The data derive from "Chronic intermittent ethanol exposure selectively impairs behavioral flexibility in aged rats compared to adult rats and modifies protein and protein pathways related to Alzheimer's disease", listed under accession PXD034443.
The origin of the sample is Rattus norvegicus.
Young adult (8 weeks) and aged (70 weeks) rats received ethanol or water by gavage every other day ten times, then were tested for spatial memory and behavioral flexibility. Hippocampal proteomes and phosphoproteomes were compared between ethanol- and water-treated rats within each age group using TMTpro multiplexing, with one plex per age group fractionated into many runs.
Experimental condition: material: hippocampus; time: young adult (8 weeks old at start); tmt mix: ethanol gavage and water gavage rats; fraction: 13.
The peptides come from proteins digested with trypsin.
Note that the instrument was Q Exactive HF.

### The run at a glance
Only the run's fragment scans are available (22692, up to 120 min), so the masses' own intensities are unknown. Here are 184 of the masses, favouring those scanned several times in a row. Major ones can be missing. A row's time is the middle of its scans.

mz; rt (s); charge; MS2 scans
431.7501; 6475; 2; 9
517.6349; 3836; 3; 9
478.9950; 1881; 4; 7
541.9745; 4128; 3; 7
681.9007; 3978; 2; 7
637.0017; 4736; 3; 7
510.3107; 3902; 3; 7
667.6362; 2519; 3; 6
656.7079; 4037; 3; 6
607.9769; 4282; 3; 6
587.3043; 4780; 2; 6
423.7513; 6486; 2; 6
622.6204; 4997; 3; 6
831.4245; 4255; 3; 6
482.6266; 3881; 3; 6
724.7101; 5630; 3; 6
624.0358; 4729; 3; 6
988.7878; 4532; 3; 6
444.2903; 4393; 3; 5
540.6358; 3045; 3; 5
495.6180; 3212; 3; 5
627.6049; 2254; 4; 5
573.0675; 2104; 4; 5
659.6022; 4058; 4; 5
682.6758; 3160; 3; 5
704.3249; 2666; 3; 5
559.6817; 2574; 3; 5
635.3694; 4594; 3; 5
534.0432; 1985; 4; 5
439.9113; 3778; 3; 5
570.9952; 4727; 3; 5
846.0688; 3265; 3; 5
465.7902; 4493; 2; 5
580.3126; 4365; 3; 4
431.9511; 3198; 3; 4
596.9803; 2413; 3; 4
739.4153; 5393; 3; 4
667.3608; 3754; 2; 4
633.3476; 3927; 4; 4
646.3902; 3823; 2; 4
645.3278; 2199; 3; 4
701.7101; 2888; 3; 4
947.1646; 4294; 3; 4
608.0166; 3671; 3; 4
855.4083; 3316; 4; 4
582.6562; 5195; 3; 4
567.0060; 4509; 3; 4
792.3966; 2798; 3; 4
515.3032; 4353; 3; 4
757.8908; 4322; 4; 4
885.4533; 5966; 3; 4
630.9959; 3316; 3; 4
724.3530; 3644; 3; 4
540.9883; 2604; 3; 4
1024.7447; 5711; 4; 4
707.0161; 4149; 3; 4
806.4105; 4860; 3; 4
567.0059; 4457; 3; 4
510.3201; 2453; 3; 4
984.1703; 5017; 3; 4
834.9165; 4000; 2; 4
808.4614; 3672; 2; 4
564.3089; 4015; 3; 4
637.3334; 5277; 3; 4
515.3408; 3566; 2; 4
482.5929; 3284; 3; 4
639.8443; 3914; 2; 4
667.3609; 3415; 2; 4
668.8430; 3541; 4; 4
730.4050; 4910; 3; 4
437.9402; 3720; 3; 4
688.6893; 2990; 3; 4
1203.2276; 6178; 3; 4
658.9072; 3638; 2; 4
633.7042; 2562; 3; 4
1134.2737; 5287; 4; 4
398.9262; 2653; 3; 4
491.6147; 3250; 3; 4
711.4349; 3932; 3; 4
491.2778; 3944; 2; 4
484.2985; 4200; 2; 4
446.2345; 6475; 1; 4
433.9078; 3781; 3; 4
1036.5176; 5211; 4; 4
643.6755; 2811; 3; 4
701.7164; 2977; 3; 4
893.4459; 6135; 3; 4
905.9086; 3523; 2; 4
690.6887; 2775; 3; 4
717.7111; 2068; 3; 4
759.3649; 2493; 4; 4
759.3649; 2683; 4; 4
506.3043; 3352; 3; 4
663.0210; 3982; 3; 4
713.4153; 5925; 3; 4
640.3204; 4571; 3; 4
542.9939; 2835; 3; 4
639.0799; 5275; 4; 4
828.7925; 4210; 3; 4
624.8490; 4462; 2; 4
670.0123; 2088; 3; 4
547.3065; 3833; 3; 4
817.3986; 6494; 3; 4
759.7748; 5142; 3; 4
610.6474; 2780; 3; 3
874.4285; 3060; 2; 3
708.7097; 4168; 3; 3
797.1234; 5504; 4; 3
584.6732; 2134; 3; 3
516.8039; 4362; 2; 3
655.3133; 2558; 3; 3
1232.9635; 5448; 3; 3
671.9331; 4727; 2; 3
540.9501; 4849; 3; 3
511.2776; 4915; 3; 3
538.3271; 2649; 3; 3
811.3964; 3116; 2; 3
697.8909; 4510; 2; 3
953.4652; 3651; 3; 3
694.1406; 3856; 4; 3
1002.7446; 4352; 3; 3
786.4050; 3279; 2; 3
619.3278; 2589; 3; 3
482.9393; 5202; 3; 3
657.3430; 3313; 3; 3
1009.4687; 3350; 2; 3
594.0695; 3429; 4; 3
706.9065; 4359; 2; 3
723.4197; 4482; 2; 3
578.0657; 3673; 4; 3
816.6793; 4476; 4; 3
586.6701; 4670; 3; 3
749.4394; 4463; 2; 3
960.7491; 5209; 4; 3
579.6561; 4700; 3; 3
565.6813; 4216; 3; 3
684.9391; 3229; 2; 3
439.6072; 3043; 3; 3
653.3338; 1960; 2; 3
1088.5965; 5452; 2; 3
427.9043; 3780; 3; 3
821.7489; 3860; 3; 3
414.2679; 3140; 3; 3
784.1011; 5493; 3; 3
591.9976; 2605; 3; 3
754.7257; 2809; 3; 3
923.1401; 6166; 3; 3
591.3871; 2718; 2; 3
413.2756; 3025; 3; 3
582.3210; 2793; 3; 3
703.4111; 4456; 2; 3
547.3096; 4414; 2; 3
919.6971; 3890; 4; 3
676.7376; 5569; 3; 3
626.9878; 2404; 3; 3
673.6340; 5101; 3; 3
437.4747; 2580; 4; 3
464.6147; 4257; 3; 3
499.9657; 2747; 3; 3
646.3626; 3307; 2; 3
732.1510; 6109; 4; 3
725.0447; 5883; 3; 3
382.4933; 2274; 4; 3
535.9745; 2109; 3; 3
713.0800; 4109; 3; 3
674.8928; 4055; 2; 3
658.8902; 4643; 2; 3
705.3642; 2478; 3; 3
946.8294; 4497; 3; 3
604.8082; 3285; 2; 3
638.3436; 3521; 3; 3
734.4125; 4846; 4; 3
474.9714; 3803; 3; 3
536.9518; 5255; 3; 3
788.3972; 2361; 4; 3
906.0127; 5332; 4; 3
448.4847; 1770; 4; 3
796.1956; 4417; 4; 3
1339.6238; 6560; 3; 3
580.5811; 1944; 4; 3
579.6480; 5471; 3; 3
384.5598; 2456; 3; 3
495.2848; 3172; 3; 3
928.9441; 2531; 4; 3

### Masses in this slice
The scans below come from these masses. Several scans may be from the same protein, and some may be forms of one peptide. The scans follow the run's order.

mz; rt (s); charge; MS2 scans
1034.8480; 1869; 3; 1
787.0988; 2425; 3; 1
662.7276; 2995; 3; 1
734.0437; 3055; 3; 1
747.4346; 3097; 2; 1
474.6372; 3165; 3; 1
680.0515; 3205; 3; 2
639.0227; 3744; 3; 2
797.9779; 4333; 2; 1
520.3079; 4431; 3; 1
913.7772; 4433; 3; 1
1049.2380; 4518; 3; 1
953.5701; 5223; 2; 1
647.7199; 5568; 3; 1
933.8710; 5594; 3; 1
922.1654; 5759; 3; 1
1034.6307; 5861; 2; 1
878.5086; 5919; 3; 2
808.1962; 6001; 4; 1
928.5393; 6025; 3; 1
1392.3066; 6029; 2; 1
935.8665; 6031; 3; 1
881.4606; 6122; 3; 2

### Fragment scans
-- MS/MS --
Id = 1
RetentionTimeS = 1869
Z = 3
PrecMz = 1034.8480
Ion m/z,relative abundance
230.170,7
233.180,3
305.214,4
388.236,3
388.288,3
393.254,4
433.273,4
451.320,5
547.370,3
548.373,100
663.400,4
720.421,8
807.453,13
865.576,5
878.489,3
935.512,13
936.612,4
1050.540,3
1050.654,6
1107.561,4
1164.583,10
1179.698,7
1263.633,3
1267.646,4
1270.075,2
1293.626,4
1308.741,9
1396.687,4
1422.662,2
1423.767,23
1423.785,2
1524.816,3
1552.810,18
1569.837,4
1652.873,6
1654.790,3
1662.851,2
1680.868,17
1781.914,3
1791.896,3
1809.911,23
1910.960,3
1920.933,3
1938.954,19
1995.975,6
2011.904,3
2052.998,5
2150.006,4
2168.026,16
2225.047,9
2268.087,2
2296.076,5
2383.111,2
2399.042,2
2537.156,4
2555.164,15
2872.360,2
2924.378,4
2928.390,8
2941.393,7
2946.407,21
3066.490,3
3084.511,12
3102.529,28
What it could be: {"[TMTpro]-QK[TMTpro]ANEEDEQEEGGDGASGDPK[TMTpro]": "99%"}
Fragment assignments:
| m/z | ion |
|---|---|
| 305.214 | intact tag |
| 433.273 | b1 |
| 451.320 | y1 |
| 548.373 | y2 |
| 663.400 | y3 |
| 720.421 | y4 |
| 807.453 | y5 |
| 865.576 | b2 |
| 878.489 | y6 |
| 935.512 | y7 |
| 936.612 | b3 |
| 1050.540 | y8 |
| 1050.654 | b4 |
| 1107.561 | y9 |
| 1164.583 | y10 |
| 1179.698 | b5 |
| 1293.626 | y11 |
| 1308.741 | b6 |
| 1422.662 | y12 |
| 1423.767 | b7 |
| 1524.816 | a8 |
| 1552.810 | b8 |
| 1652.873 | a9 |
| 1662.851 | b9-H2O |
| 1680.868 | b9 |
| 1781.914 | a10 |
| 1791.896 | b10-H2O |
| 1809.911 | b10 |
| 1910.960 | a11 |
| 1920.933 | b11-H2O |
| 1938.954 | b11 |
| 1995.975 | b12 |
| 2052.998 | b13 |
| 2150.006 | b14-H2O |
| 2168.026 | b14 |
| 2225.047 | b15 |
| 2268.087 | a16 |
| 2296.076 | b16 |
| 2383.111 | b17 |
| 2537.156 | b19-H2O |
| 2555.164 | b19 |
| 3102.529 | p |

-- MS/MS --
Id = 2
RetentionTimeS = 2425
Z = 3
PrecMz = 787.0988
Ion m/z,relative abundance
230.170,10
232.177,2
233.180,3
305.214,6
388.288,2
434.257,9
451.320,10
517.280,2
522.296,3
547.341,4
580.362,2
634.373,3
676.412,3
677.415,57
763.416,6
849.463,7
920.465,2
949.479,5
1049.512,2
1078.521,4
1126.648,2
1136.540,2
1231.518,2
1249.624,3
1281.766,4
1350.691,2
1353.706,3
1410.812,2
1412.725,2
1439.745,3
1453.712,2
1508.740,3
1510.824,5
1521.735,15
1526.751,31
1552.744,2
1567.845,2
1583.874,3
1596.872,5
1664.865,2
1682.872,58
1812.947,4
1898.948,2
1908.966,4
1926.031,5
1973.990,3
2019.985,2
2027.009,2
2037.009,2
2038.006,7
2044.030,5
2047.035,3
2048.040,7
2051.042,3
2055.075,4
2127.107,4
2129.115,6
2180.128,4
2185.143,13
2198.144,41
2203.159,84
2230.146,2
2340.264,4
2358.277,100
What it could be: {"[TMTpro]-ELSEGEEK[TMTpro]GDPEK[TMTpro]": "99%"}
Fragment assignments:
| m/z | ion |
|---|---|
| 305.214 | intact tag |
| 434.257 | b1 |
| 451.320 | y1 |
| 547.341 | b2 |
| 580.362 | y2 |
| 634.373 | b3 |
| 677.415 | y3 |
| 763.416 | b4 |
| 849.463 | y5 |
| 949.479 | b6 |
| 1078.521 | b7 |
| 1281.766 | y6 |
| 1410.812 | y7 |
| 1510.824 | b8 |
| 1567.845 | b9 |
| 1596.872 | y9 |
| 1664.865 | b10-H2O |
| 1682.872 | b10 |
| 1812.947 | y11 |
| 1908.966 | b12 |
| 1926.031 | y12 |

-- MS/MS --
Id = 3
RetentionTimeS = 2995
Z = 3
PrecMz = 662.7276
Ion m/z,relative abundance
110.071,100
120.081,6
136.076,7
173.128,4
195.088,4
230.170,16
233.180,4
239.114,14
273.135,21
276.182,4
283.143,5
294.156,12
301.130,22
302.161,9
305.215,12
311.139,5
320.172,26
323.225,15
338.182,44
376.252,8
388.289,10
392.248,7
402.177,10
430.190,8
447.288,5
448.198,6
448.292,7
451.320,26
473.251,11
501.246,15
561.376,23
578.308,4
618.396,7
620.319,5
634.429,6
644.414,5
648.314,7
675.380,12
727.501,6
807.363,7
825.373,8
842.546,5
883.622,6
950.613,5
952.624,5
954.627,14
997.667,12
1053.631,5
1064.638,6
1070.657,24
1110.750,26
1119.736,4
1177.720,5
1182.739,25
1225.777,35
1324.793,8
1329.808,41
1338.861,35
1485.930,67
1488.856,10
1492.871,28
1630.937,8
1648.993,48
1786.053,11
What it could be: {"VTHYFIDLNK[TMTpro]K[TMTpro]": "99%"}
Fragment assignments:
| m/z | ion |
|---|---|
| 110.071 | Imm-H |
| 120.081 | Imm-F |
| 136.076 | Imm-Y |
| 173.128 | a2 |
| 239.114 | internal-TH |
| 273.135 | internal-HY-CO |
| 283.143 | internal-YF-CO |
| 301.130 | internal-HY |
| 305.215 | intact tag |
| 311.139 | internal-YF |
| 320.172 | b3-H2O |
| 338.182 | b3 |
| 402.177 | internal-THY |
| 448.198 | internal-HYF |
| 451.320 | y1 |
| 473.251 | a4 |
| 501.246 | b4 |
| 620.319 | a5 |
| 648.314 | b5 |
| 883.622 | y2 |
| 997.667 | y3 |
| 1110.750 | y4 |
| 1225.777 | y5 |
| 1338.861 | y6 |
| 1485.930 | y7 |
| 1648.993 | y8 |
| 1786.053 | y9 |

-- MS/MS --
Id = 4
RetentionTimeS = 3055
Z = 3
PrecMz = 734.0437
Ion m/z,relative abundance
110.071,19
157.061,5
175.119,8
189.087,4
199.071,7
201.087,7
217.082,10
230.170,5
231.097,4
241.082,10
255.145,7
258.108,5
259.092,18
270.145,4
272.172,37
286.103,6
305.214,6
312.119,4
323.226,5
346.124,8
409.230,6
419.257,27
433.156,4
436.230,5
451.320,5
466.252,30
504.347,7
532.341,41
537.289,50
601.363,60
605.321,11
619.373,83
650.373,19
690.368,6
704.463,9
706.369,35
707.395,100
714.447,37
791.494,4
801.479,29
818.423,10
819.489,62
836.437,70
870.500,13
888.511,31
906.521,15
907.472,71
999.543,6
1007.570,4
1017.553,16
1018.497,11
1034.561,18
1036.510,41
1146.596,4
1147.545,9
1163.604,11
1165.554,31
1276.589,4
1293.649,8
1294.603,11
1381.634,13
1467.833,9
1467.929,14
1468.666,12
What it could be: {"[TMTpro]-NISLSSEEEAEGLAGHPR": "99%"}
Fragment assignments:
| m/z | ion |
|---|---|
| 110.071 | Imm-H |
| 175.119 | y1 |
| 189.087 | internal-SE-CO |
| 199.071 | internal-SE-H2O |
| 201.087 | internal-EA |
| 217.082 | internal-SE |
| 231.097 | internal-EE-CO |
| 241.082 | internal-EE-H2O |
| 255.145 | y2-NH3 |
| 258.108 | internal-AEG |
| 259.092 | internal-EE |
| 272.172 | y2 |
| 305.214 | intact tag |
| 346.124 | internal-SEE |
| 409.230 | y3 |
| 419.257 | b1 |
| 433.156 | internal-SSEE |
| 466.252 | y4 |
| 504.347 | a2 |
| 532.341 | b2 |
| 537.289 | y5 |
| 601.363 | b3-H2O |
| 619.373 | b3 |
| 650.373 | y6 |
| 690.368 | y7-NH3 |
| 707.395 | y7 |
| 714.447 | b4-H2O |
| 791.494 | a5 |
| 801.479 | b5-H2O |
| 818.423 | y8-H2O |
| 819.489 | b5 |
| 836.437 | y8 |
| 888.511 | b6-H2O |
| 906.521 | b6 |
| 907.472 | y9 |
| 1017.553 | b7-H2O |
| 1018.497 | y10-H2O |
| 1036.510 | y10 |
| 1146.596 | b8-H2O |
| 1147.545 | y11-H2O |
| 1165.554 | y11 |
| 1276.589 | y12-H2O |
| 1293.649 | b9 |
| 1294.603 | y12 |
| 1381.634 | y13 |
| 1468.666 | y14 |

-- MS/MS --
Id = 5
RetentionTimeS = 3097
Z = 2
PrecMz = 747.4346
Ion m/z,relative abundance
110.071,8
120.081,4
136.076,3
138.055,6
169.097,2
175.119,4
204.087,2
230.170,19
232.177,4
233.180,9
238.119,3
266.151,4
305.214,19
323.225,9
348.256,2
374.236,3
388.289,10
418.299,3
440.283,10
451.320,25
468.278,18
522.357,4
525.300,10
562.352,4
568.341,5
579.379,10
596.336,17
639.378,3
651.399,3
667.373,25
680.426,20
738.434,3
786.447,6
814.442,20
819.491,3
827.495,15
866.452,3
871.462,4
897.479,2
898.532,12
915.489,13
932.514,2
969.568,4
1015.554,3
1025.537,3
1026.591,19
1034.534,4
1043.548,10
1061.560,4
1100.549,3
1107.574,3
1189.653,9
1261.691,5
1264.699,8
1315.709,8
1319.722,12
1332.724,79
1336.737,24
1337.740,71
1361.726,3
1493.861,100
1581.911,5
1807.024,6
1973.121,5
What it could be: {"[TMTpro]-YGAAFTQK[TMTpro]": "99%"}
Fragment assignments:
| m/z | ion |
|---|---|
| 120.081 | Imm-F |
| 136.076 | Imm-Y |
| 305.214 | intact tag |
| 440.283 | a1 |
| 451.320 | y1 |
| 468.278 | b1 |
| 525.300 | b2 |
| 562.352 | y2-NH3 |
| 568.341 | a3 |
| 579.379 | y2 |
| 596.336 | b3 |
| 639.378 | a4 |
| 667.373 | b4 |
| 680.426 | y3 |
| 738.434 | p-H2O++ |
| 786.447 | a5 |
| 814.442 | b5 |
| 827.495 | y4 |
| 897.479 | b6-H2O |
| 898.532 | y5 |
| 915.489 | b6 |
| 969.568 | y6 |
| 1015.554 | a7 |
| 1025.537 | b7-H2O |
| 1026.591 | y7 |
| 1043.548 | b7 |
| 1493.861 | p |

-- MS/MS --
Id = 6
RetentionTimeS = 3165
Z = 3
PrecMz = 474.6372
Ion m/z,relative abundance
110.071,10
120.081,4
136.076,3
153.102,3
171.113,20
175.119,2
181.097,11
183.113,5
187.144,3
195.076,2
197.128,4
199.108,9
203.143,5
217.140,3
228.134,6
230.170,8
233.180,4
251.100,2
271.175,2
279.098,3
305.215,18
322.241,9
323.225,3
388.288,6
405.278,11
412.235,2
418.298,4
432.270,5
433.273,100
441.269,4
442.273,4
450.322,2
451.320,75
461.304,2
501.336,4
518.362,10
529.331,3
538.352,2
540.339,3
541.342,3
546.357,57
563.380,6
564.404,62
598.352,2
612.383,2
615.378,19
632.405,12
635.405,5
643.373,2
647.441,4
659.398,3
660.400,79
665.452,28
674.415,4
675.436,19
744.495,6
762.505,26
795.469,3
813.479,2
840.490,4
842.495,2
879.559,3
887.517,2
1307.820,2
What it could be: {"[TMTpro]-QLNPTLK[TMTpro]": "99%"}
Fragment assignments:
| m/z | ion |
|---|---|
| 171.113 | internal-PT-CO |
| 181.097 | internal-PT-H2O |
| 199.108 | internal-PT |
| 228.134 | internal-LN |
| 305.215 | intact tag |
| 405.278 | a1 |
| 433.273 | b1 |
| 451.320 | y1 |
| 518.362 | a2 |
| 529.331 | b2-NH3 |
| 546.357 | b2 |
| 564.404 | y2 |
| 632.405 | a3 |
| 643.373 | b3-NH3 |
| 647.441 | y3-H2O |
| 660.400 | b3 |
| 665.452 | y3 |
| 744.495 | y4-H2O |
| 762.505 | y4 |
| 840.490 | b5-H2O |

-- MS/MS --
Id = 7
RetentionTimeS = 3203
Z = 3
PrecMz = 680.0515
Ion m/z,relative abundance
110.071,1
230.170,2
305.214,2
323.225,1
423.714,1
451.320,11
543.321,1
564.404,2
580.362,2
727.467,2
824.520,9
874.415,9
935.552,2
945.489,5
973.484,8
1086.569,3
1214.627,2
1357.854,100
What it could be: {"[TMTpro]-THC[Carbamidomethyl]GNVLQPYLK[TMTpro]": "99%"}
Fragment assignments:
| m/z | ion |
|---|---|
| 110.071 | Imm-H |
| 305.214 | intact tag |
| 451.320 | y1 |
| 543.321 | b2 |
| 564.404 | y2 |
| 727.467 | y3 |
| 824.520 | y4 |
| 874.415 | b5 |
| 935.552 | y5-NH3 |
| 945.489 | a6 |
| 973.484 | b6 |
| 1086.569 | b7 |
| 1214.627 | b8 |

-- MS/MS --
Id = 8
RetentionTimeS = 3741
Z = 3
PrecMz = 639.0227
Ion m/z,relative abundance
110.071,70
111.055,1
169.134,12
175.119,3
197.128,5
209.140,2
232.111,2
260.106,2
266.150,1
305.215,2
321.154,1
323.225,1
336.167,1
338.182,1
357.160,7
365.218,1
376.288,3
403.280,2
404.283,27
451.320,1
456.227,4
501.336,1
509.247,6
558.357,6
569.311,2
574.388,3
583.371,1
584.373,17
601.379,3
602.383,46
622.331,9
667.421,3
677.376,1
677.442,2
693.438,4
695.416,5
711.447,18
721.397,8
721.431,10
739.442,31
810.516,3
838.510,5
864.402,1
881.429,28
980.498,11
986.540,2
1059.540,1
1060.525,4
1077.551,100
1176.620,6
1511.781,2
What it could be: {"[TMTpro]-VPTHVPVC[Carbamidomethyl]VLGNYR": "99%"}
Fragment assignments:
| m/z | ion |
|---|---|
| 110.071 | Imm-H |
| 169.134 | internal-VP-CO |
| 175.119 | y1 |
| 197.128 | internal-VP |
| 232.111 | internal-VC[Carbamidomethyl]-CO |
| 260.106 | internal-VC[Carbamidomethyl] |
| 305.215 | intact tag |
| 321.154 | y2-NH3 |
| 336.167 | internal-PTH |
| 338.182 | y2 |
| 357.160 | internal-PVC[Carbamidomethyl] |
| 376.288 | a1 |
| 404.283 | b1 |
| 456.227 | internal-VPVC[Carbamidomethyl] |
| 501.336 | b2 |
| 509.247 | y4 |
| 569.311 | internal-PVC[Carbamidomethyl]VL |
| 574.388 | a3 |
| 584.373 | b3-H2O |
| 602.383 | b3 |
| 622.331 | y5 |
| 711.447 | a4 |
| 721.397 | y6 |
| 721.431 | b4-H2O |
| 739.442 | b4 |
| 810.516 | a5 |
| 838.510 | b5 |
| 864.402 | y7-NH3 |
| 881.429 | y7 |
| 980.498 | y8 |
| 1060.525 | y9-NH3 |
| 1077.551 | y9 |
| 1176.620 | y10 |
| 1511.781 | y13 |

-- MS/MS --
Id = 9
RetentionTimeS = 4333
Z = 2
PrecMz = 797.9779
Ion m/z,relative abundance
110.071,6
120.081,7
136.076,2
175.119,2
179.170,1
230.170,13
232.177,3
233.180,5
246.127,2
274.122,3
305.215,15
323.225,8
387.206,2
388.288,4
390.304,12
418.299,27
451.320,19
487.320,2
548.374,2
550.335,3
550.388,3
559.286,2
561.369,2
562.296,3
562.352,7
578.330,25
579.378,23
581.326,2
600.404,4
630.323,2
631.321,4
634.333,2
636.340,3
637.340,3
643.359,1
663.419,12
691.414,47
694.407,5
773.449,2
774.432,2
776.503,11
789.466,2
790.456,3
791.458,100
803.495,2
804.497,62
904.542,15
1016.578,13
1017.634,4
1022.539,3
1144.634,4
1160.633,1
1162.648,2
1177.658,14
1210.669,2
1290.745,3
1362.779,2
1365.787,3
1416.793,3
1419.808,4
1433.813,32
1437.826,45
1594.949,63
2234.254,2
What it could be: {"[TMTpro]-IC[Carbamidomethyl]LLPDQK[TMTpro]": "99%"}
Fragment assignments:
| m/z | ion |
|---|---|
| 246.127 | internal-C[Carbamidomethyl]L-CO |
| 274.122 | internal-C[Carbamidomethyl]L |
| 305.215 | intact tag |
| 387.206 | internal-C[Carbamidomethyl]LL |
| 390.304 | a1 |
| 418.299 | b1 |
| 451.320 | y1 |
| 550.335 | a2 |
| 561.369 | y2-H2O |
| 562.352 | y2-NH3 |
| 578.330 | b2 |
| 579.378 | y2 |
| 663.419 | a3 |
| 691.414 | b3 |
| 694.407 | y3 |
| 773.449 | y4-H2O |
| 774.432 | y4-NH3 |
| 776.503 | a4 |
| 789.466 | p-NH3++ |
| 791.458 | y4 |
| 804.497 | b4 |
| 904.542 | y5 |
| 1016.578 | b6 |
| 1017.634 | y6 |
| 1144.634 | b7 |
| 1160.633 | y7-NH3 |
| 1177.658 | y7 |
| 1594.949 | p |

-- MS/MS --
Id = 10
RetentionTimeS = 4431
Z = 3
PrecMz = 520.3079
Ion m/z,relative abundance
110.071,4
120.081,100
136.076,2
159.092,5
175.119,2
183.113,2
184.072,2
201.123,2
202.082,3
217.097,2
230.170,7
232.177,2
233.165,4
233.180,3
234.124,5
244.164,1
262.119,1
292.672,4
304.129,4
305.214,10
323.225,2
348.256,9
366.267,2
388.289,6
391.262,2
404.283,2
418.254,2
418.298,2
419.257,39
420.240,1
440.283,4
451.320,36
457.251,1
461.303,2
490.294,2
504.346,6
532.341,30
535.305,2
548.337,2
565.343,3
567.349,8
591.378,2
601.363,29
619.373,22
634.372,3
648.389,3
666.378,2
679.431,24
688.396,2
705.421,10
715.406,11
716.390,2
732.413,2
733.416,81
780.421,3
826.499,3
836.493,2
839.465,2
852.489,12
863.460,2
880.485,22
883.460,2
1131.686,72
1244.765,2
What it could be: {"[TMTpro]-TVNNFVEK[TMTpro]": "50%", "anything else": "50%"}
Fragment assignments:
| m/z | ion |
|---|---|
| 120.081 | Imm-F |
| 234.124 | internal-NF-CO |
| 262.119 | internal-NF |
| 305.214 | intact tag |
| 451.320 | y1 |
| 591.378 | a3 |
| 601.363 | b3-H2O |
| 619.373 | b3 |
| 679.431 | y3 |
| 705.421 | a4 |
| 715.406 | b4-H2O |
| 716.390 | b4-NH3 |
| 733.416 | b4 |
| 826.499 | y4 |
| 852.489 | a5 |
| 863.460 | b5-NH3 |
| 880.485 | b5 |

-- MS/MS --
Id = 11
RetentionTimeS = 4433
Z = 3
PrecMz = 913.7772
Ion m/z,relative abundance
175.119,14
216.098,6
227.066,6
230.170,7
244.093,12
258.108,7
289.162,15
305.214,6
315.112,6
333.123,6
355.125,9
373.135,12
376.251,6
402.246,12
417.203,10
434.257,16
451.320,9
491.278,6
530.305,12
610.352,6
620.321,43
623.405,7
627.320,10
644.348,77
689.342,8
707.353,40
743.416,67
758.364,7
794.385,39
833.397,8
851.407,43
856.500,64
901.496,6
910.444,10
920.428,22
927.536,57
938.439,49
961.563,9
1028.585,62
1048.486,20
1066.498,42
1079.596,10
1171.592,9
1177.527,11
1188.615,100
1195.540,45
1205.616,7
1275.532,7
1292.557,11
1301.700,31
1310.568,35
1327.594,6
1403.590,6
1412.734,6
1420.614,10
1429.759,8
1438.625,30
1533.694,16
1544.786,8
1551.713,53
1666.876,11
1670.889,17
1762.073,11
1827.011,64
What it could be: {"[TMTpro]-EGESSGSQEDQLC[Carbamidomethyl]TALVNQLNR": "99%"}
Fragment assignments:
| m/z | ion |
|---|---|
| 175.119 | y1 |
| 216.098 | internal-SQ |
| 244.093 | internal-DQ |
| 258.108 | internal-QE |
| 289.162 | y2 |
| 305.214 | intact tag |
| 315.112 | internal-C[Carbamidomethyl]TA-H2O |
| 333.123 | internal-C[Carbamidomethyl]TA |
| 355.125 | internal-QED-H2O |
| 373.135 | internal-QED |
| 402.246 | y3 |
| 434.257 | b1 |
| 491.278 | b2 |
| 530.305 | y4 |
| 620.321 | b3 |
| 627.320 | y5-NH3 |
| 644.348 | y5 |
| 689.342 | b4-H2O |
| 707.353 | b4 |
| 743.416 | y6 |
| 794.385 | b5 |
| 833.397 | b6-H2O |
| 851.407 | b6 |
| 856.500 | y7 |
| 910.444 | a7 |
| 920.428 | b7-H2O |
| 927.536 | y8 |
| 938.439 | b7 |
| 1028.585 | y9 |
| 1048.486 | b8-H2O |
| 1066.498 | b8 |
| 1171.592 | y10-NH3 |
| 1177.527 | b9-H2O |
| 1188.615 | y10 |
| 1195.540 | b9 |
| 1292.557 | b10-H2O |
| 1301.700 | y11 |
| 1310.568 | b10 |
| 1412.734 | y12-NH3 |
| 1420.614 | b11-H2O |
| 1429.759 | y12 |
| 1438.625 | b11 |
| 1533.694 | b12-H2O |
| 1544.786 | y13 |
| 1551.713 | b12 |

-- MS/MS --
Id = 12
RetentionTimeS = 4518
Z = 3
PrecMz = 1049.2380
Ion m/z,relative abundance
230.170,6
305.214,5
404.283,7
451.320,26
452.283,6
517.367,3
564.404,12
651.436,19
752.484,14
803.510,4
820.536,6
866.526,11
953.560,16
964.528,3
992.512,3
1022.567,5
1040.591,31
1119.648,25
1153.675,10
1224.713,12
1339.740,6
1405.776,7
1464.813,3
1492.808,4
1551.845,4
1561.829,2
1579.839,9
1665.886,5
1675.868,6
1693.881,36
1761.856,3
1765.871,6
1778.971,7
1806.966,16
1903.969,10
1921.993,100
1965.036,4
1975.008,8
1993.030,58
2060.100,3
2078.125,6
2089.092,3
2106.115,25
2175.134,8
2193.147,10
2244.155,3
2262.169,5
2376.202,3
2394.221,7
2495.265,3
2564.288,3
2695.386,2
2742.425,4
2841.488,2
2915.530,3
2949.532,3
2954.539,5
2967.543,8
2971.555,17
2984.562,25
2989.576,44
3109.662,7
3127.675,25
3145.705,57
What it could be: {"[TMTpro]-VLFRPSDATNSSNLDALSSNTSLK[TMTpro]": "99%"}
Fragment assignments:
| m/z | ion |
|---|---|
| 305.214 | intact tag |
| 404.283 | b1 |
| 451.320 | y1 |
| 517.367 | b2 |
| 564.404 | y2 |
| 651.436 | y3 |
| 752.484 | y4 |
| 803.510 | b4-NH3 |
| 820.536 | b4 |
| 866.526 | y5 |
| 953.560 | y6 |
| 1040.591 | y7 |
| 1119.648 | b7 |
| 1153.675 | y8 |
| 1224.713 | y9 |
| 1339.740 | y10 |
| 1405.776 | b10 |
| 1464.813 | a11 |
| 1492.808 | b11 |
| 1551.845 | a12 |
| 1561.829 | b12-H2O |
| 1579.839 | b12 |
| 1665.886 | a13 |
| 1675.868 | b13-H2O |
| 1693.881 | b13 |
| 1778.971 | a14 |
| 1806.966 | b14 |
| 1903.969 | b15-H2O |
| 1921.993 | b15 |
| 1965.036 | a16 |
| 1975.008 | b16-H2O |
| 1993.030 | b16 |
| 2078.125 | a17 |
| 2089.092 | b17-NH3 |
| 2106.115 | b17 |
| 2175.134 | b18-H2O |
| 2193.147 | b18 |
| 2262.169 | b19-H2O |
| 2376.202 | b20-H2O |
| 2394.221 | b20 |
| 2495.265 | b21 |
| 2564.288 | b22-H2O |
| 2695.386 | b23 |
| 2742.425 | y23 |
| 3145.705 | p |

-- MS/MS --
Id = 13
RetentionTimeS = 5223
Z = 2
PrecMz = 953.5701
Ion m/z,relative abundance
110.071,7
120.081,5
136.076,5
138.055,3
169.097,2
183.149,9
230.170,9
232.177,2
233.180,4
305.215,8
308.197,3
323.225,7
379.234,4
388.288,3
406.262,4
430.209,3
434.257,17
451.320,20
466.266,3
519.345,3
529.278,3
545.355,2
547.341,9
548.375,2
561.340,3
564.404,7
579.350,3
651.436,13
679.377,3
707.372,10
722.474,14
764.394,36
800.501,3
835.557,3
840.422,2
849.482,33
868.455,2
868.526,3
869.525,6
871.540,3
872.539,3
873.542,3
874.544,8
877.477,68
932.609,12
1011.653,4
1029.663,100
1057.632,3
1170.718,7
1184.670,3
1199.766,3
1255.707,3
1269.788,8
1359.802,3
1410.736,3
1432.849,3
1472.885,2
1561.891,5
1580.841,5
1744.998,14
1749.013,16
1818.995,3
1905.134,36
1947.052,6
What it could be: {"[TMTpro]-ELC[Carbamidomethyl]GLPPIASLK[TMTpro]": "99%"}
Fragment assignments:
| m/z | ion |
|---|---|
| 305.215 | intact tag |
| 308.197 | internal-LPP |
| 379.234 | internal-PPIA |
| 406.262 | a1 |
| 434.257 | b1 |
| 451.320 | y1 |
| 466.266 | internal-PPIAS |
| 519.345 | a2 |
| 547.341 | b2 |
| 564.404 | y2 |
| 579.350 | internal-PPIASL |
| 651.436 | y3 |
| 679.377 | a3 |
| 707.372 | b3 |
| 722.474 | y4 |
| 764.394 | b4 |
| 835.557 | y5 |
| 849.482 | a5 |
| 877.477 | b5 |
| 932.609 | y6 |
| 1011.653 | y7-H2O |
| 1029.663 | y7 |
| 1184.670 | b8 |
| 1199.766 | y9 |
| 1255.707 | b9 |
| 1359.802 | y10 |
| 1472.885 | y11 |

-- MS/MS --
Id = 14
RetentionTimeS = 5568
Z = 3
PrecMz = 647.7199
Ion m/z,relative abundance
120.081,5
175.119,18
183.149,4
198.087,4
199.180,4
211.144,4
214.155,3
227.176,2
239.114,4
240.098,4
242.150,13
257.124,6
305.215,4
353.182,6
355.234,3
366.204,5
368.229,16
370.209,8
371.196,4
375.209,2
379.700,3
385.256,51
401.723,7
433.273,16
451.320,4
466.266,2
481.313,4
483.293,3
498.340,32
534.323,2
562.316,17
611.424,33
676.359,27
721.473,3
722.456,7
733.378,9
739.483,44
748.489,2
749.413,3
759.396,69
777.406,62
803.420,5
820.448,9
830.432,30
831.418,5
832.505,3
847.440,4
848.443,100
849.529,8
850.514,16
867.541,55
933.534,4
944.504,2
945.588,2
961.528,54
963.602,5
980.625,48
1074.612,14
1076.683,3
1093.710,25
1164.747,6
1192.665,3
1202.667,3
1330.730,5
What it could be: {"[TMTpro]-QENTAILQQLLPLR": "99%"}
Fragment assignments:
| m/z | ion |
|---|---|
| 175.119 | y1 |
| 183.149 | internal-LP-CO |
| 199.180 | internal-IL-CO |
| 211.144 | internal-LP |
| 214.155 | internal-LQ-CO |
| 227.176 | internal-IL |
| 242.150 | internal-LQ |
| 257.124 | internal-QQ |
| 305.215 | intact tag |
| 355.234 | internal-ILQ |
| 368.229 | y3-NH3 |
| 370.209 | internal-LQQ |
| 385.256 | y3 |
| 433.273 | b1 |
| 481.313 | y4-NH3 |
| 483.293 | internal-ILQQ |
| 498.340 | y4 |
| 534.323 | a2 |
| 562.316 | b2 |
| 611.424 | y5 |
| 676.359 | b3 |
| 722.456 | y6-NH3 |
| 739.483 | y6 |
| 749.413 | a4 |
| 759.396 | b4-H2O |
| 777.406 | b4 |
| 820.448 | a5 |
| 830.432 | b5-H2O |
| 831.418 | b5-NH3 |
| 848.443 | b5 |
| 850.514 | y7-NH3 |
| 867.541 | y7 |
| 933.534 | a6 |
| 944.504 | b6-NH3 |
| 961.528 | b6 |
| 963.602 | y8-NH3 |
| 980.625 | y8 |
| 1074.612 | b7 |
| 1076.683 | y9-NH3 |
| 1093.710 | y9 |
| 1164.747 | y10 |
| 1202.667 | b8 |
| 1330.730 | b9 |

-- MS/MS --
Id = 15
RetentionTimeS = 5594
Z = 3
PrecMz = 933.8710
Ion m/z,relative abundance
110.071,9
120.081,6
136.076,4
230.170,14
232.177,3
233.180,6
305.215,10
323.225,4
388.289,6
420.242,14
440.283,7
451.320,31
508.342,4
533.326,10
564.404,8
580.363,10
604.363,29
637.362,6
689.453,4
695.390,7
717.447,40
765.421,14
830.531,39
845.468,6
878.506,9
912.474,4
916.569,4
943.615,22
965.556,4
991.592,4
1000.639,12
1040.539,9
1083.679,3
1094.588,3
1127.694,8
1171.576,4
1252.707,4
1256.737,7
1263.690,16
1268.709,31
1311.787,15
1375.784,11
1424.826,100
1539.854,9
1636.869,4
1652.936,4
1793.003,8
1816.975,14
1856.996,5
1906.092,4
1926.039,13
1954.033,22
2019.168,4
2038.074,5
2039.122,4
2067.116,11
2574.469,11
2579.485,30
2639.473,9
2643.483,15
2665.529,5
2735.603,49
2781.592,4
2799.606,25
What it could be: {"[TMTpro]-DLAILLGM[Oxidation]LDPAEK[TMTpro]DEK[TMTpro]": "99%"}
Fragment assignments:
| m/z | ion |
|---|---|
| 305.215 | intact tag |
| 420.242 | b1 |
| 451.320 | y1 |
| 533.326 | b2 |
| 580.363 | y2 |
| 604.363 | b3 |
| 689.453 | a4 |
| 695.390 | y3 |
| 717.447 | b4 |
| 830.531 | b5 |
| 845.468 | internal-PAEK[TMTpro]D |
| 943.615 | b6 |
| 1000.639 | b7 |
| 1083.679 | b8-CH4SO |
| 1127.694 | y4 |
| 1256.737 | y5 |
| 1311.787 | b10-CH4SO |
| 1375.784 | b10 |
| 1424.826 | y7 |
| 1539.854 | y8 |
| 1652.936 | y9 |
| 1793.003 | y11-CH4SO |
| 1856.996 | y11 |
| 1906.092 | y12-CH4SO |
| 2019.168 | y13-CH4SO |
| 2799.606 | p |

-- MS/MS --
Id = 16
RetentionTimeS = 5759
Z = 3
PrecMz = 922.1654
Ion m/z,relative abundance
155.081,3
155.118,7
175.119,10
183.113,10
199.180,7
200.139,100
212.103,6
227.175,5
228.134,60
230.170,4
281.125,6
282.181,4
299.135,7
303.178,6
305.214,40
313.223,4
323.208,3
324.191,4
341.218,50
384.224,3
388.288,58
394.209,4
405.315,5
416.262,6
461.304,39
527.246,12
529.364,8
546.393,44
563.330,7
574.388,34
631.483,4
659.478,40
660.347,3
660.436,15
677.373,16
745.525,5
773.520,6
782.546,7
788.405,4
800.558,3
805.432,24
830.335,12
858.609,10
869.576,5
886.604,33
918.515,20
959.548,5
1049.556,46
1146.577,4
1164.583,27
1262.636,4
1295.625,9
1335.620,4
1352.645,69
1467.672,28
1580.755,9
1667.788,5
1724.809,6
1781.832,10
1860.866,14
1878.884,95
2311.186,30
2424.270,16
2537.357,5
What it could be: {"NLILK[TMTpro]PGGSLDGMDMLQNFLQR": "99%"}
Fragment assignments:
| m/z | ion |
|---|---|
| 155.081 | internal-PG |
| 175.119 | y1 |
| 199.180 | internal-LI-CO |
| 200.139 | a2 |
| 212.103 | internal-PGG |
| 227.175 | internal-LI |
| 228.134 | b2 |
| 299.135 | internal-PGGS |
| 303.178 | y2 |
| 305.214 | intact tag |
| 313.223 | a3 |
| 323.208 | b3-H2O |
| 324.191 | b3-NH3 |
| 341.218 | b3 |
| 416.262 | y3 |
| 527.246 | internal-PGGSLD |
| 546.393 | internal-LK[TMTpro] |
| 563.330 | y4 |
| 659.478 | internal-ILK[TMTpro] |
| 660.347 | y5-NH3 |
| 677.373 | y5 |
| 788.405 | y6-NH3 |
| 805.432 | y6 |
| 858.609 | a5 |
| 869.576 | b5-NH3 |
| 886.604 | b5 |
| 918.515 | y7 |
| 1049.556 | y8 |
| 1146.577 | y9-H2O |
| 1164.583 | y9 |
| 1295.625 | y10 |
| 1335.620 | y11-NH3 |
| 1352.645 | y11 |
| 1467.672 | y12 |
| 1580.755 | y13 |
| 1667.788 | y14 |
| 1724.809 | y15 |
| 1781.832 | y16 |
| 1860.866 | y17-H2O |
| 1878.884 | y17 |
| 2311.186 | y18 |
| 2424.270 | y19 |
| 2537.357 | y20 |

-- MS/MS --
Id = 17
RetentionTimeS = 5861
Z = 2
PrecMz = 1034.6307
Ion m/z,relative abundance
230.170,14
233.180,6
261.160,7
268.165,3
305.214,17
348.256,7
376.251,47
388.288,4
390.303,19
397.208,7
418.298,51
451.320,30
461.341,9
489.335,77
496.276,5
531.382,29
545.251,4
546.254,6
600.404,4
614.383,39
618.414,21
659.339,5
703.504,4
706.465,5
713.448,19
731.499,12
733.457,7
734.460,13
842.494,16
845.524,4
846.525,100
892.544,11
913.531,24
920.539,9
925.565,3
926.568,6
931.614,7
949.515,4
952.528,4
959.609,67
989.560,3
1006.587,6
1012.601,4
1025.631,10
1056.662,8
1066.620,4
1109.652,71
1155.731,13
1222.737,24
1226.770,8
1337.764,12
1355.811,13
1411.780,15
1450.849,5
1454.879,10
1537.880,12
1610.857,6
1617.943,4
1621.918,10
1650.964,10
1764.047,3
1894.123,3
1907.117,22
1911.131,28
What it could be: {"[TMTpro]-IISLDLPVAEVYK[TMTpro]": "99%"}
Fragment assignments:
| m/z | ion |
|---|---|
| 268.165 | internal-PVA |
| 305.214 | intact tag |
| 390.303 | a1 |
| 397.208 | internal-PVAE |
| 418.298 | b1 |
| 451.320 | y1 |
| 496.276 | internal-PVAEV |
| 531.382 | b2 |
| 600.404 | b3-H2O |
| 614.383 | y2 |
| 618.414 | b3 |
| 659.339 | internal-PVAEVY |
| 703.504 | a4 |
| 713.448 | y3 |
| 731.499 | b4 |
| 842.494 | y4 |
| 846.525 | b5 |
| 913.531 | y5 |
| 931.614 | a6 |
| 959.609 | b6 |
| 1012.601 | y6 |
| 1025.631 | p-H2O++ |
| 1056.662 | b7 |
| 1109.652 | y7 |
| 1155.731 | b8 |
| 1222.737 | y8 |
| 1226.770 | b9 |
| 1337.764 | y9 |
| 1355.811 | b10 |
| 1450.849 | y10 |
| 1454.879 | b11 |
| 1537.880 | y11 |
| 1617.943 | b12 |
| 1650.964 | y12 |

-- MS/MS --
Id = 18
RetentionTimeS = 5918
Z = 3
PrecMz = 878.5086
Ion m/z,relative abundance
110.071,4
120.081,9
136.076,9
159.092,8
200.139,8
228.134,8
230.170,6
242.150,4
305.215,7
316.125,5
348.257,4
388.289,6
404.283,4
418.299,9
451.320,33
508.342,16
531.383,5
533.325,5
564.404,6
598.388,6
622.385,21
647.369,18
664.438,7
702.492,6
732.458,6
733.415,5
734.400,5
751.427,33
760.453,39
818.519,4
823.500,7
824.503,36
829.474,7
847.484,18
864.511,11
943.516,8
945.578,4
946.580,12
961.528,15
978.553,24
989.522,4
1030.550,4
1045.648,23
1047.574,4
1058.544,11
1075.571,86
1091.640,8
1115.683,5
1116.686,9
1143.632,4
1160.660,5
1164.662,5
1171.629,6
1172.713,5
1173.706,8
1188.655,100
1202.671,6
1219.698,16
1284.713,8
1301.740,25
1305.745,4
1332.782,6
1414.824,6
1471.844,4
What it could be: {"[TMTpro]-LDNISNNLLIGAINIENGK[TMTpro]": "99%"}
Fragment assignments:
| m/z | ion |
|---|---|
| 200.139 | internal-NI-CO |
| 228.134 | internal-NI |
| 242.150 | internal-IGA |
| 305.215 | intact tag |
| 316.125 | internal-SNN |
| 418.299 | b1 |
| 451.320 | y1 |
| 508.342 | y2 |
| 533.325 | b2 |
| 622.385 | y3 |
| 647.369 | b3 |
| 732.458 | a4 |
| 733.415 | y4-H2O |
| 734.400 | y4-NH3 |
| 751.427 | y4 |
| 760.453 | b4 |
| 829.474 | b5-H2O |
| 847.484 | b5 |
| 864.511 | y5 |
| 943.516 | b6-H2O |
| 961.528 | b6 |
| 978.553 | y6 |
| 1047.574 | a7 |
| 1058.544 | b7-NH3 |
| 1075.571 | b7 |
| 1091.640 | y7 |
| 1160.660 | a8 |
| 1171.629 | b8-NH3 |
| 1188.655 | b8 |
| 1202.671 | y9-NH3 |
| 1219.698 | y9 |
| 1284.713 | b9-NH3 |
| 1301.740 | b9 |
| 1332.782 | y10 |
| 1414.824 | b10 |
| 1471.844 | b11 |

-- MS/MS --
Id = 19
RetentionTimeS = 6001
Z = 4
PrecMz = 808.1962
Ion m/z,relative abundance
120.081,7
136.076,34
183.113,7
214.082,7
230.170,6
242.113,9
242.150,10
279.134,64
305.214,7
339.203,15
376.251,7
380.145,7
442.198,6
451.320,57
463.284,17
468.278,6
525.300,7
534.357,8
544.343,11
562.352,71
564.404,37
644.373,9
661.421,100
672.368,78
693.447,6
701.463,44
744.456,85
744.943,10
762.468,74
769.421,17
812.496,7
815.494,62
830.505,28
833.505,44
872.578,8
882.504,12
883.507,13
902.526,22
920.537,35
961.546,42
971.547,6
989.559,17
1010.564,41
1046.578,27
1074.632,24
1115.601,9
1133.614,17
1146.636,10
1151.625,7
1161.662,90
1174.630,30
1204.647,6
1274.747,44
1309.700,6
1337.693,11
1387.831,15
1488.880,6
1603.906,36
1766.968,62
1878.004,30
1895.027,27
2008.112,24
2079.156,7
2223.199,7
What it could be: {"[TMTpro]-ASVVTASSGSALQYDTLISLMEHLK[TMTpro]": "99%"}
Fragment assignments:
| m/z | ion |
|---|---|
| 136.076 | Imm-Y |
| 242.150 | internal-LQ |
| 305.214 | intact tag |
| 376.251 | b1 |
| 380.145 | internal-YDT |
| 451.320 | y1 |
| 463.284 | b2 |
| 534.357 | a3 |
| 544.343 | b3-H2O |
| 562.352 | b3 |
| 564.404 | y2 |
| 661.421 | b4 |
| 701.463 | y3 |
| 744.456 | b5-H2O |
| 744.943 | y10++ |
| 762.468 | b5 |
| 812.496 | y4-H2O |
| 815.494 | b6-H2O |
| 830.505 | y4 |
| 833.505 | b6 |
| 902.526 | b7-H2O |
| 920.537 | b7 |
| 961.546 | y5 |
| 989.559 | b8-H2O |
| 1046.578 | b9-H2O |
| 1074.632 | y6 |
| 1133.614 | b10-H2O |
| 1151.625 | b10 |
| 1161.662 | y7 |
| 1204.647 | b11-H2O |
| 1274.747 | y8 |
| 1387.831 | y9 |
| 1488.880 | y10 |
| 1603.906 | y11 |
| 1766.968 | y12 |
| 1878.004 | y13-NH3 |
| 1895.027 | y13 |
| 2008.112 | y14 |
| 2079.156 | y15 |
| 2223.199 | y17 |

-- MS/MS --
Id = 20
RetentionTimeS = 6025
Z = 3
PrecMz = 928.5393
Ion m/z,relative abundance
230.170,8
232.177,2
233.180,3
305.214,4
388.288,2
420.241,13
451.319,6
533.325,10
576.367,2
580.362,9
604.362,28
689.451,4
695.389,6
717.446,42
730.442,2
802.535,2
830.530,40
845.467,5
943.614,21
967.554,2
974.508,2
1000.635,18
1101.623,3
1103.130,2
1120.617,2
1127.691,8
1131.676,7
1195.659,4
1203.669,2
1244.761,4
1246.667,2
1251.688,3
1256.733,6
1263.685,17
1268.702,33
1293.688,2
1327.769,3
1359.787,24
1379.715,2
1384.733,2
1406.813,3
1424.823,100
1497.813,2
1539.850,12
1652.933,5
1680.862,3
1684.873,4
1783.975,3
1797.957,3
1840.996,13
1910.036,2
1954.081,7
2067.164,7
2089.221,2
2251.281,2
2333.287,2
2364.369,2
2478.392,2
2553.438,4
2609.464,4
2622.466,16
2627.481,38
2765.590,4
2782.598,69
Compared with scan 15, this peptide measures about 16.00 Da lighter. Shared peaks include that scan's y1, y2, y3, y4, y5, y7, y8 and y9. Moved by the same mass: scan 15's b10 to 1359.787, y11 to 1840.996.
What it could be: {"[TMTpro]-DLAILLGMLDPAEK[TMTpro]DEK[TMTpro]": "99%"}
Fragment assignments:
| m/z | ion |
|---|---|
| 305.214 | intact tag |
| 420.241 | b1 |
| 451.319 | y1 |
| 533.325 | b2 |
| 576.367 | a3 |
| 580.362 | y2 |
| 604.362 | b3 |
| 689.451 | a4 |
| 695.389 | y3 |
| 717.446 | b4 |
| 730.442 | internal-PAEK[TMTpro] |
| 802.535 | a5 |
| 830.530 | b5 |
| 845.467 | internal-PAEK[TMTpro]D |
| 943.614 | b6 |
| 974.508 | internal-PAEK[TMTpro]DE |
| 1000.635 | b7 |
| 1127.691 | y4 |
| 1131.676 | b8 |
| 1244.761 | b9 |
| 1256.733 | y5 |
| 1327.769 | y6 |
| 1359.787 | b10 |
| 1406.813 | y7-H2O |
| 1424.823 | y7 |
| 1539.850 | y8 |
| 1652.933 | y9 |
| 1783.975 | y10 |
| 1840.996 | y11 |
| 1954.081 | y12 |
| 2067.164 | y13 |
| 2089.221 | b14 |
| 2251.281 | y15 |
| 2333.287 | b16 |
| 2364.369 | y16 |

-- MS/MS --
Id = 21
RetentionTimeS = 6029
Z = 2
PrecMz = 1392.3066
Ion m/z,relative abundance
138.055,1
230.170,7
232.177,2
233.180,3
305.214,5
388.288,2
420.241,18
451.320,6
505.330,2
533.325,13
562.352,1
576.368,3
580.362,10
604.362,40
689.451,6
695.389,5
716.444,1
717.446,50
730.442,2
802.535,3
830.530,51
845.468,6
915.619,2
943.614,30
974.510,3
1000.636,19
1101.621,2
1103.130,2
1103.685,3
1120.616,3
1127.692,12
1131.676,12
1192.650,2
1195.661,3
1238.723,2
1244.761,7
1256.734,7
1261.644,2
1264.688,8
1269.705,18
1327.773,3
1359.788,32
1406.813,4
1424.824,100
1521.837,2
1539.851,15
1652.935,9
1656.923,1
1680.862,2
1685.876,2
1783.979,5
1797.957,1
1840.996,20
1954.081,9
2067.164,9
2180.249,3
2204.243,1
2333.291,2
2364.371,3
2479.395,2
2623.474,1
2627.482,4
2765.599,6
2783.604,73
Same neutral mass as scan 20, at another charge and at about the same time. Recurring here: that scan's y7, y8, y9, y10, y11, y12, y13 and y16.
What it could be: {"[TMTpro]-DLAILLGMLDPAEK[TMTpro]DEK[TMTpro]": "99%"}
Fragment assignments:
| m/z | ion |
|---|---|
| 305.214 | intact tag |
| 420.241 | b1 |
| 451.320 | y1 |
| 505.330 | a2 |
| 533.325 | b2 |
| 562.352 | y2-H2O |
| 576.368 | a3 |
| 580.362 | y2 |
| 604.362 | b3 |
| 689.451 | a4 |
| 695.389 | y3 |
| 717.446 | b4 |
| 730.442 | internal-PAEK[TMTpro] |
| 802.535 | a5 |
| 830.530 | b5 |
| 845.468 | internal-PAEK[TMTpro]D |
| 915.619 | a6 |
| 943.614 | b6 |
| 974.510 | internal-PAEK[TMTpro]DE |
| 1000.636 | b7 |
| 1103.685 | a8 |
| 1127.692 | y4 |
| 1131.676 | b8 |
| 1238.723 | y5-H2O |
| 1244.761 | b9 |
| 1256.734 | y5 |
| 1327.773 | y6 |
| 1359.788 | b10 |
| 1406.813 | y7-H2O |
| 1424.824 | y7 |
| 1521.837 | y8-H2O |
| 1539.851 | y8 |
| 1652.935 | y9 |
| 1656.923 | b13 |
| 1783.979 | y10 |
| 1840.996 | y11 |
| 1954.081 | y12 |
| 2067.164 | y13 |
| 2180.249 | y14 |
| 2204.243 | b15 |
| 2333.291 | b16 |
| 2364.371 | y16 |
| 2783.604 | p |

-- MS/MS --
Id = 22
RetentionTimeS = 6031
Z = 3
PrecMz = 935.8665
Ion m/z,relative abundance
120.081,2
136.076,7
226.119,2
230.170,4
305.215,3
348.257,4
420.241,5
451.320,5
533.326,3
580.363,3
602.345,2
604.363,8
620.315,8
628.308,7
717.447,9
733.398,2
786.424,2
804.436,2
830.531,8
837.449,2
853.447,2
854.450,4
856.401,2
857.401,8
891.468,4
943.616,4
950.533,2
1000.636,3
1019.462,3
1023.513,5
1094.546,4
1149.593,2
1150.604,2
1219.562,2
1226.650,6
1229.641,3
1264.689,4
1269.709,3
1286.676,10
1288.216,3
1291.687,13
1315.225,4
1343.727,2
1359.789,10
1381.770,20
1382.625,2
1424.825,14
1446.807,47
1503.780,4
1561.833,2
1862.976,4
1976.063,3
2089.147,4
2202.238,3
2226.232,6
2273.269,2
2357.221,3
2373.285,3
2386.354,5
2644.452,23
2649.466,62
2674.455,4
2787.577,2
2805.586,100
Against scan 21, this peptide measures about 21.98 Da heavier. The peaks in common include that scan's b3, b4, b5, b6, b7, b10, y1 and y2. Moved by the same mass: that scan's b15 to 2226.232, y7 to 1446.807, y8 to 1561.833, y11 to 1862.976, y12 to 1976.063.
What it could be: {"[TMTpro]-DLAILLGMLDPAEK[TMTpro]DEK[TMTpro], carrying a sodium ion in place of a proton (+21.982 Da) at an undetermined site": "90%"}
Fragment assignments:
| m/z | ion |
|---|---|
| 305.215 | intact tag |
| 420.241 | b1 |
| 451.320 | y1 |
| 533.326 | b2 |
| 580.363 | y2 |
| 604.363 | b3 |
| 717.447 | b4 |
| 830.531 | b5 |
| 943.616 | b6 |
| 1000.636 | b7 |
| 1359.789 | b10 |
| 1446.807 | y7 |
| 1561.833 | y8 |
| 1862.976 | y11 |
| 1976.063 | y12 |
| 2089.147 | y13 |
| 2202.238 | y14 |
| 2226.232 | b15 |
| 2273.269 | y15 |
| 2386.354 | y16 |
| 2805.586 | p |

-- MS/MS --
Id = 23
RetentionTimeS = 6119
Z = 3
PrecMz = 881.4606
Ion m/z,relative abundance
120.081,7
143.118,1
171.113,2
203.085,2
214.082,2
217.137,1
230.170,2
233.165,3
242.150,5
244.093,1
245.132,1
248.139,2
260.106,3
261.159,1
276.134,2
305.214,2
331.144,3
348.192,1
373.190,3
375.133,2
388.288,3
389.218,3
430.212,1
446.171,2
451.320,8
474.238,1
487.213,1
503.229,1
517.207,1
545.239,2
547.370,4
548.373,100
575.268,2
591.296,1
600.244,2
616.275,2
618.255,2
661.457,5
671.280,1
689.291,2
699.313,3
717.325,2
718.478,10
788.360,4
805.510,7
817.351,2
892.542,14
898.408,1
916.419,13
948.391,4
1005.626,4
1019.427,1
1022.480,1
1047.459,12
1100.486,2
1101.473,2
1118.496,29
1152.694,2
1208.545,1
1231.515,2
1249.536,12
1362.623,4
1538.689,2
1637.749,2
What it could be: {"VAMQDATAQMAMLQFISSGLPK[TMTpro]": "99%"}
Fragment assignments:
| m/z | ion |
|---|---|
| 120.081 | Imm-F |
| 143.118 | a2 |
| 171.113 | b2 |
| 203.085 | internal-AM |
| 217.137 | internal-ML-CO |
| 233.165 | internal-FI-CO |
| 242.150 | internal-LQ |
| 244.093 | internal-QD |
| 245.132 | internal-ML |
| 248.139 | internal-QF-CO |
| 260.106 | internal-MQ |
| 261.159 | internal-FI |
| 276.134 | internal-QF |
| 305.214 | intact tag |
| 331.144 | internal-AMQ |
| 348.192 | internal-FIS |
| 373.190 | internal-MLQ |
| 375.133 | internal-MQD |
| 389.218 | internal-LQF |
| 430.212 | b4 |
| 446.171 | internal-AMQD |
| 451.320 | y1 |
| 545.239 | b5 |
| 548.373 | y2 |
| 616.275 | b6 |
| 661.457 | y3 |
| 699.313 | b7-H2O |
| 717.325 | b7 |
| 718.478 | y4 |
| 788.360 | b8 |
| 805.510 | y5 |
| 892.542 | y6 |
| 898.408 | b9-H2O |
| 916.419 | b9 |
| 1005.626 | y7 |
| 1047.459 | b10 |
| 1100.486 | b11-H2O |
| 1101.473 | b11-NH3 |
| 1118.496 | b11 |
| 1152.694 | y8 |
| 1231.515 | b12-H2O |
| 1249.536 | b12 |
| 1362.623 | b13 |
| 1637.749 | b15 |

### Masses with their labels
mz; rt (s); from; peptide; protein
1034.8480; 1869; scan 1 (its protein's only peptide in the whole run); [TMTpro]-QK[TMTpro]ANEEDEQEEGGDGASGDPK[TMTpro]; Pdap1 (rests on one peptide)
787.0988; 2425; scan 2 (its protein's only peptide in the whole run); [TMTpro]-ELSEGEEK[TMTpro]GDPEK[TMTpro]; Scn8a (rests on one peptide)
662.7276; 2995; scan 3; VTHYFIDLNK[TMTpro]K[TMTpro]; Phyhip
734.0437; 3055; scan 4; [TMTpro]-NISLSSEEEAEGLAGHPR; Rabl6
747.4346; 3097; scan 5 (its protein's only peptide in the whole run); [TMTpro]-YGAAFTQK[TMTpro]; Phkb (rests on one peptide)
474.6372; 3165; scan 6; [TMTpro]-QLNPTLK[TMTpro]; Plcl1
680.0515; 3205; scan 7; [TMTpro]-THC[Carbamidomethyl]GNVLQPYLK[TMTpro]; Phyhip
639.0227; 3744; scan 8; [TMTpro]-VPTHVPVC[Carbamidomethyl]VLGNYR; Rabl6
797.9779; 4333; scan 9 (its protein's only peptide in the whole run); [TMTpro]-IC[Carbamidomethyl]LLPDQK[TMTpro]; Syt17 (rests on one peptide)
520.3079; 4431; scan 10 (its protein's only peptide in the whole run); [TMTpro]-TVNNFVEK[TMTpro] (uncertain); Adgrl4, if the peptide is right (rests on one peptide)
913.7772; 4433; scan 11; [TMTpro]-EGESSGSQEDQLC[Carbamidomethyl]TALVNQLNR; Ubr4
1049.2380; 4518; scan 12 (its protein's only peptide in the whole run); [TMTpro]-VLFRPSDATNSSNLDALSSNTSLK[TMTpro]; Mmgt1 (rests on one peptide)
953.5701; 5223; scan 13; [TMTpro]-ELC[Carbamidomethyl]GLPPIASLK[TMTpro]; Plcl1
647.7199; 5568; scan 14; [TMTpro]-QENTAILQQLLPLR; Nln
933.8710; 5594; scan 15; [TMTpro]-DLAILLGM[Oxidation]LDPAEK[TMTpro]DEK[TMTpro]; Prdx6
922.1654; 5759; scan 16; NLILK[TMTpro]PGGSLDGMDMLQNFLQR; Nln
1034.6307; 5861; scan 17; [TMTpro]-IISLDLPVAEVYK[TMTpro]; Ubr4
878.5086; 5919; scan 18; [TMTpro]-LDNISNNLLIGAINIENGK[TMTpro]; Aco2
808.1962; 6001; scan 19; [TMTpro]-ASVVTASSGSALQYDTLISLMEHLK[TMTpro]; Ubr4
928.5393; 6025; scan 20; [TMTpro]-DLAILLGMLDPAEK[TMTpro]DEK[TMTpro]; Prdx6
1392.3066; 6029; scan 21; [TMTpro]-DLAILLGMLDPAEK[TMTpro]DEK[TMTpro]; Prdx6
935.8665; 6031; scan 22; [TMTpro]-DLAILLGMLDPAEK[TMTpro]DEK[TMTpro], carrying a sodium ion in place of a proton (+21.982 Da) at an undetermined site; Prdx6
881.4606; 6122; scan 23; VAMQDATAQMAMLQFISSGLPK[TMTpro]; Aco2

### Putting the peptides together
- Scans 3 and 7: 2 peptides of Phytanoyl-CoA hydroxylase-interacting protein (Phyhip, Q568Z9). These scans cover residues 34-44 and 154-165 of its 330 residues.
- Scans 4 and 8: 2 peptides of Rab-like protein 6 (Rabl6, A6JT87). These scans cover residues 165-178 and 470-487 of its 731 residues.
- Scans 6 and 13: 2 peptides of Inactive phospholipase C-like protein 1 (Plcl1, Q62688). These scans cover residues 271-277 and 914-925 of its 1096 residues.
- Scans 11, 17 and 19: 3 peptides of E3 ubiquitin-protein ligase UBR4 (Ubr4, Q2TL32). These scans cover residues 3265-3289, 3391-3412 and 4425-4437 of its 5194 residues.
- Scans 14 and 16: 2 peptides of Neurolysin, mitochondrial (Nln, P42676). These scans cover residues 274-287 and 667-688 of its 704 residues.
- Scans 18 and 23: 2 peptides of Aconitate hydratase, mitochondrial (Aco2, Q9ER34). These scans cover residues 96-117 and 610-628 of its 780 residues.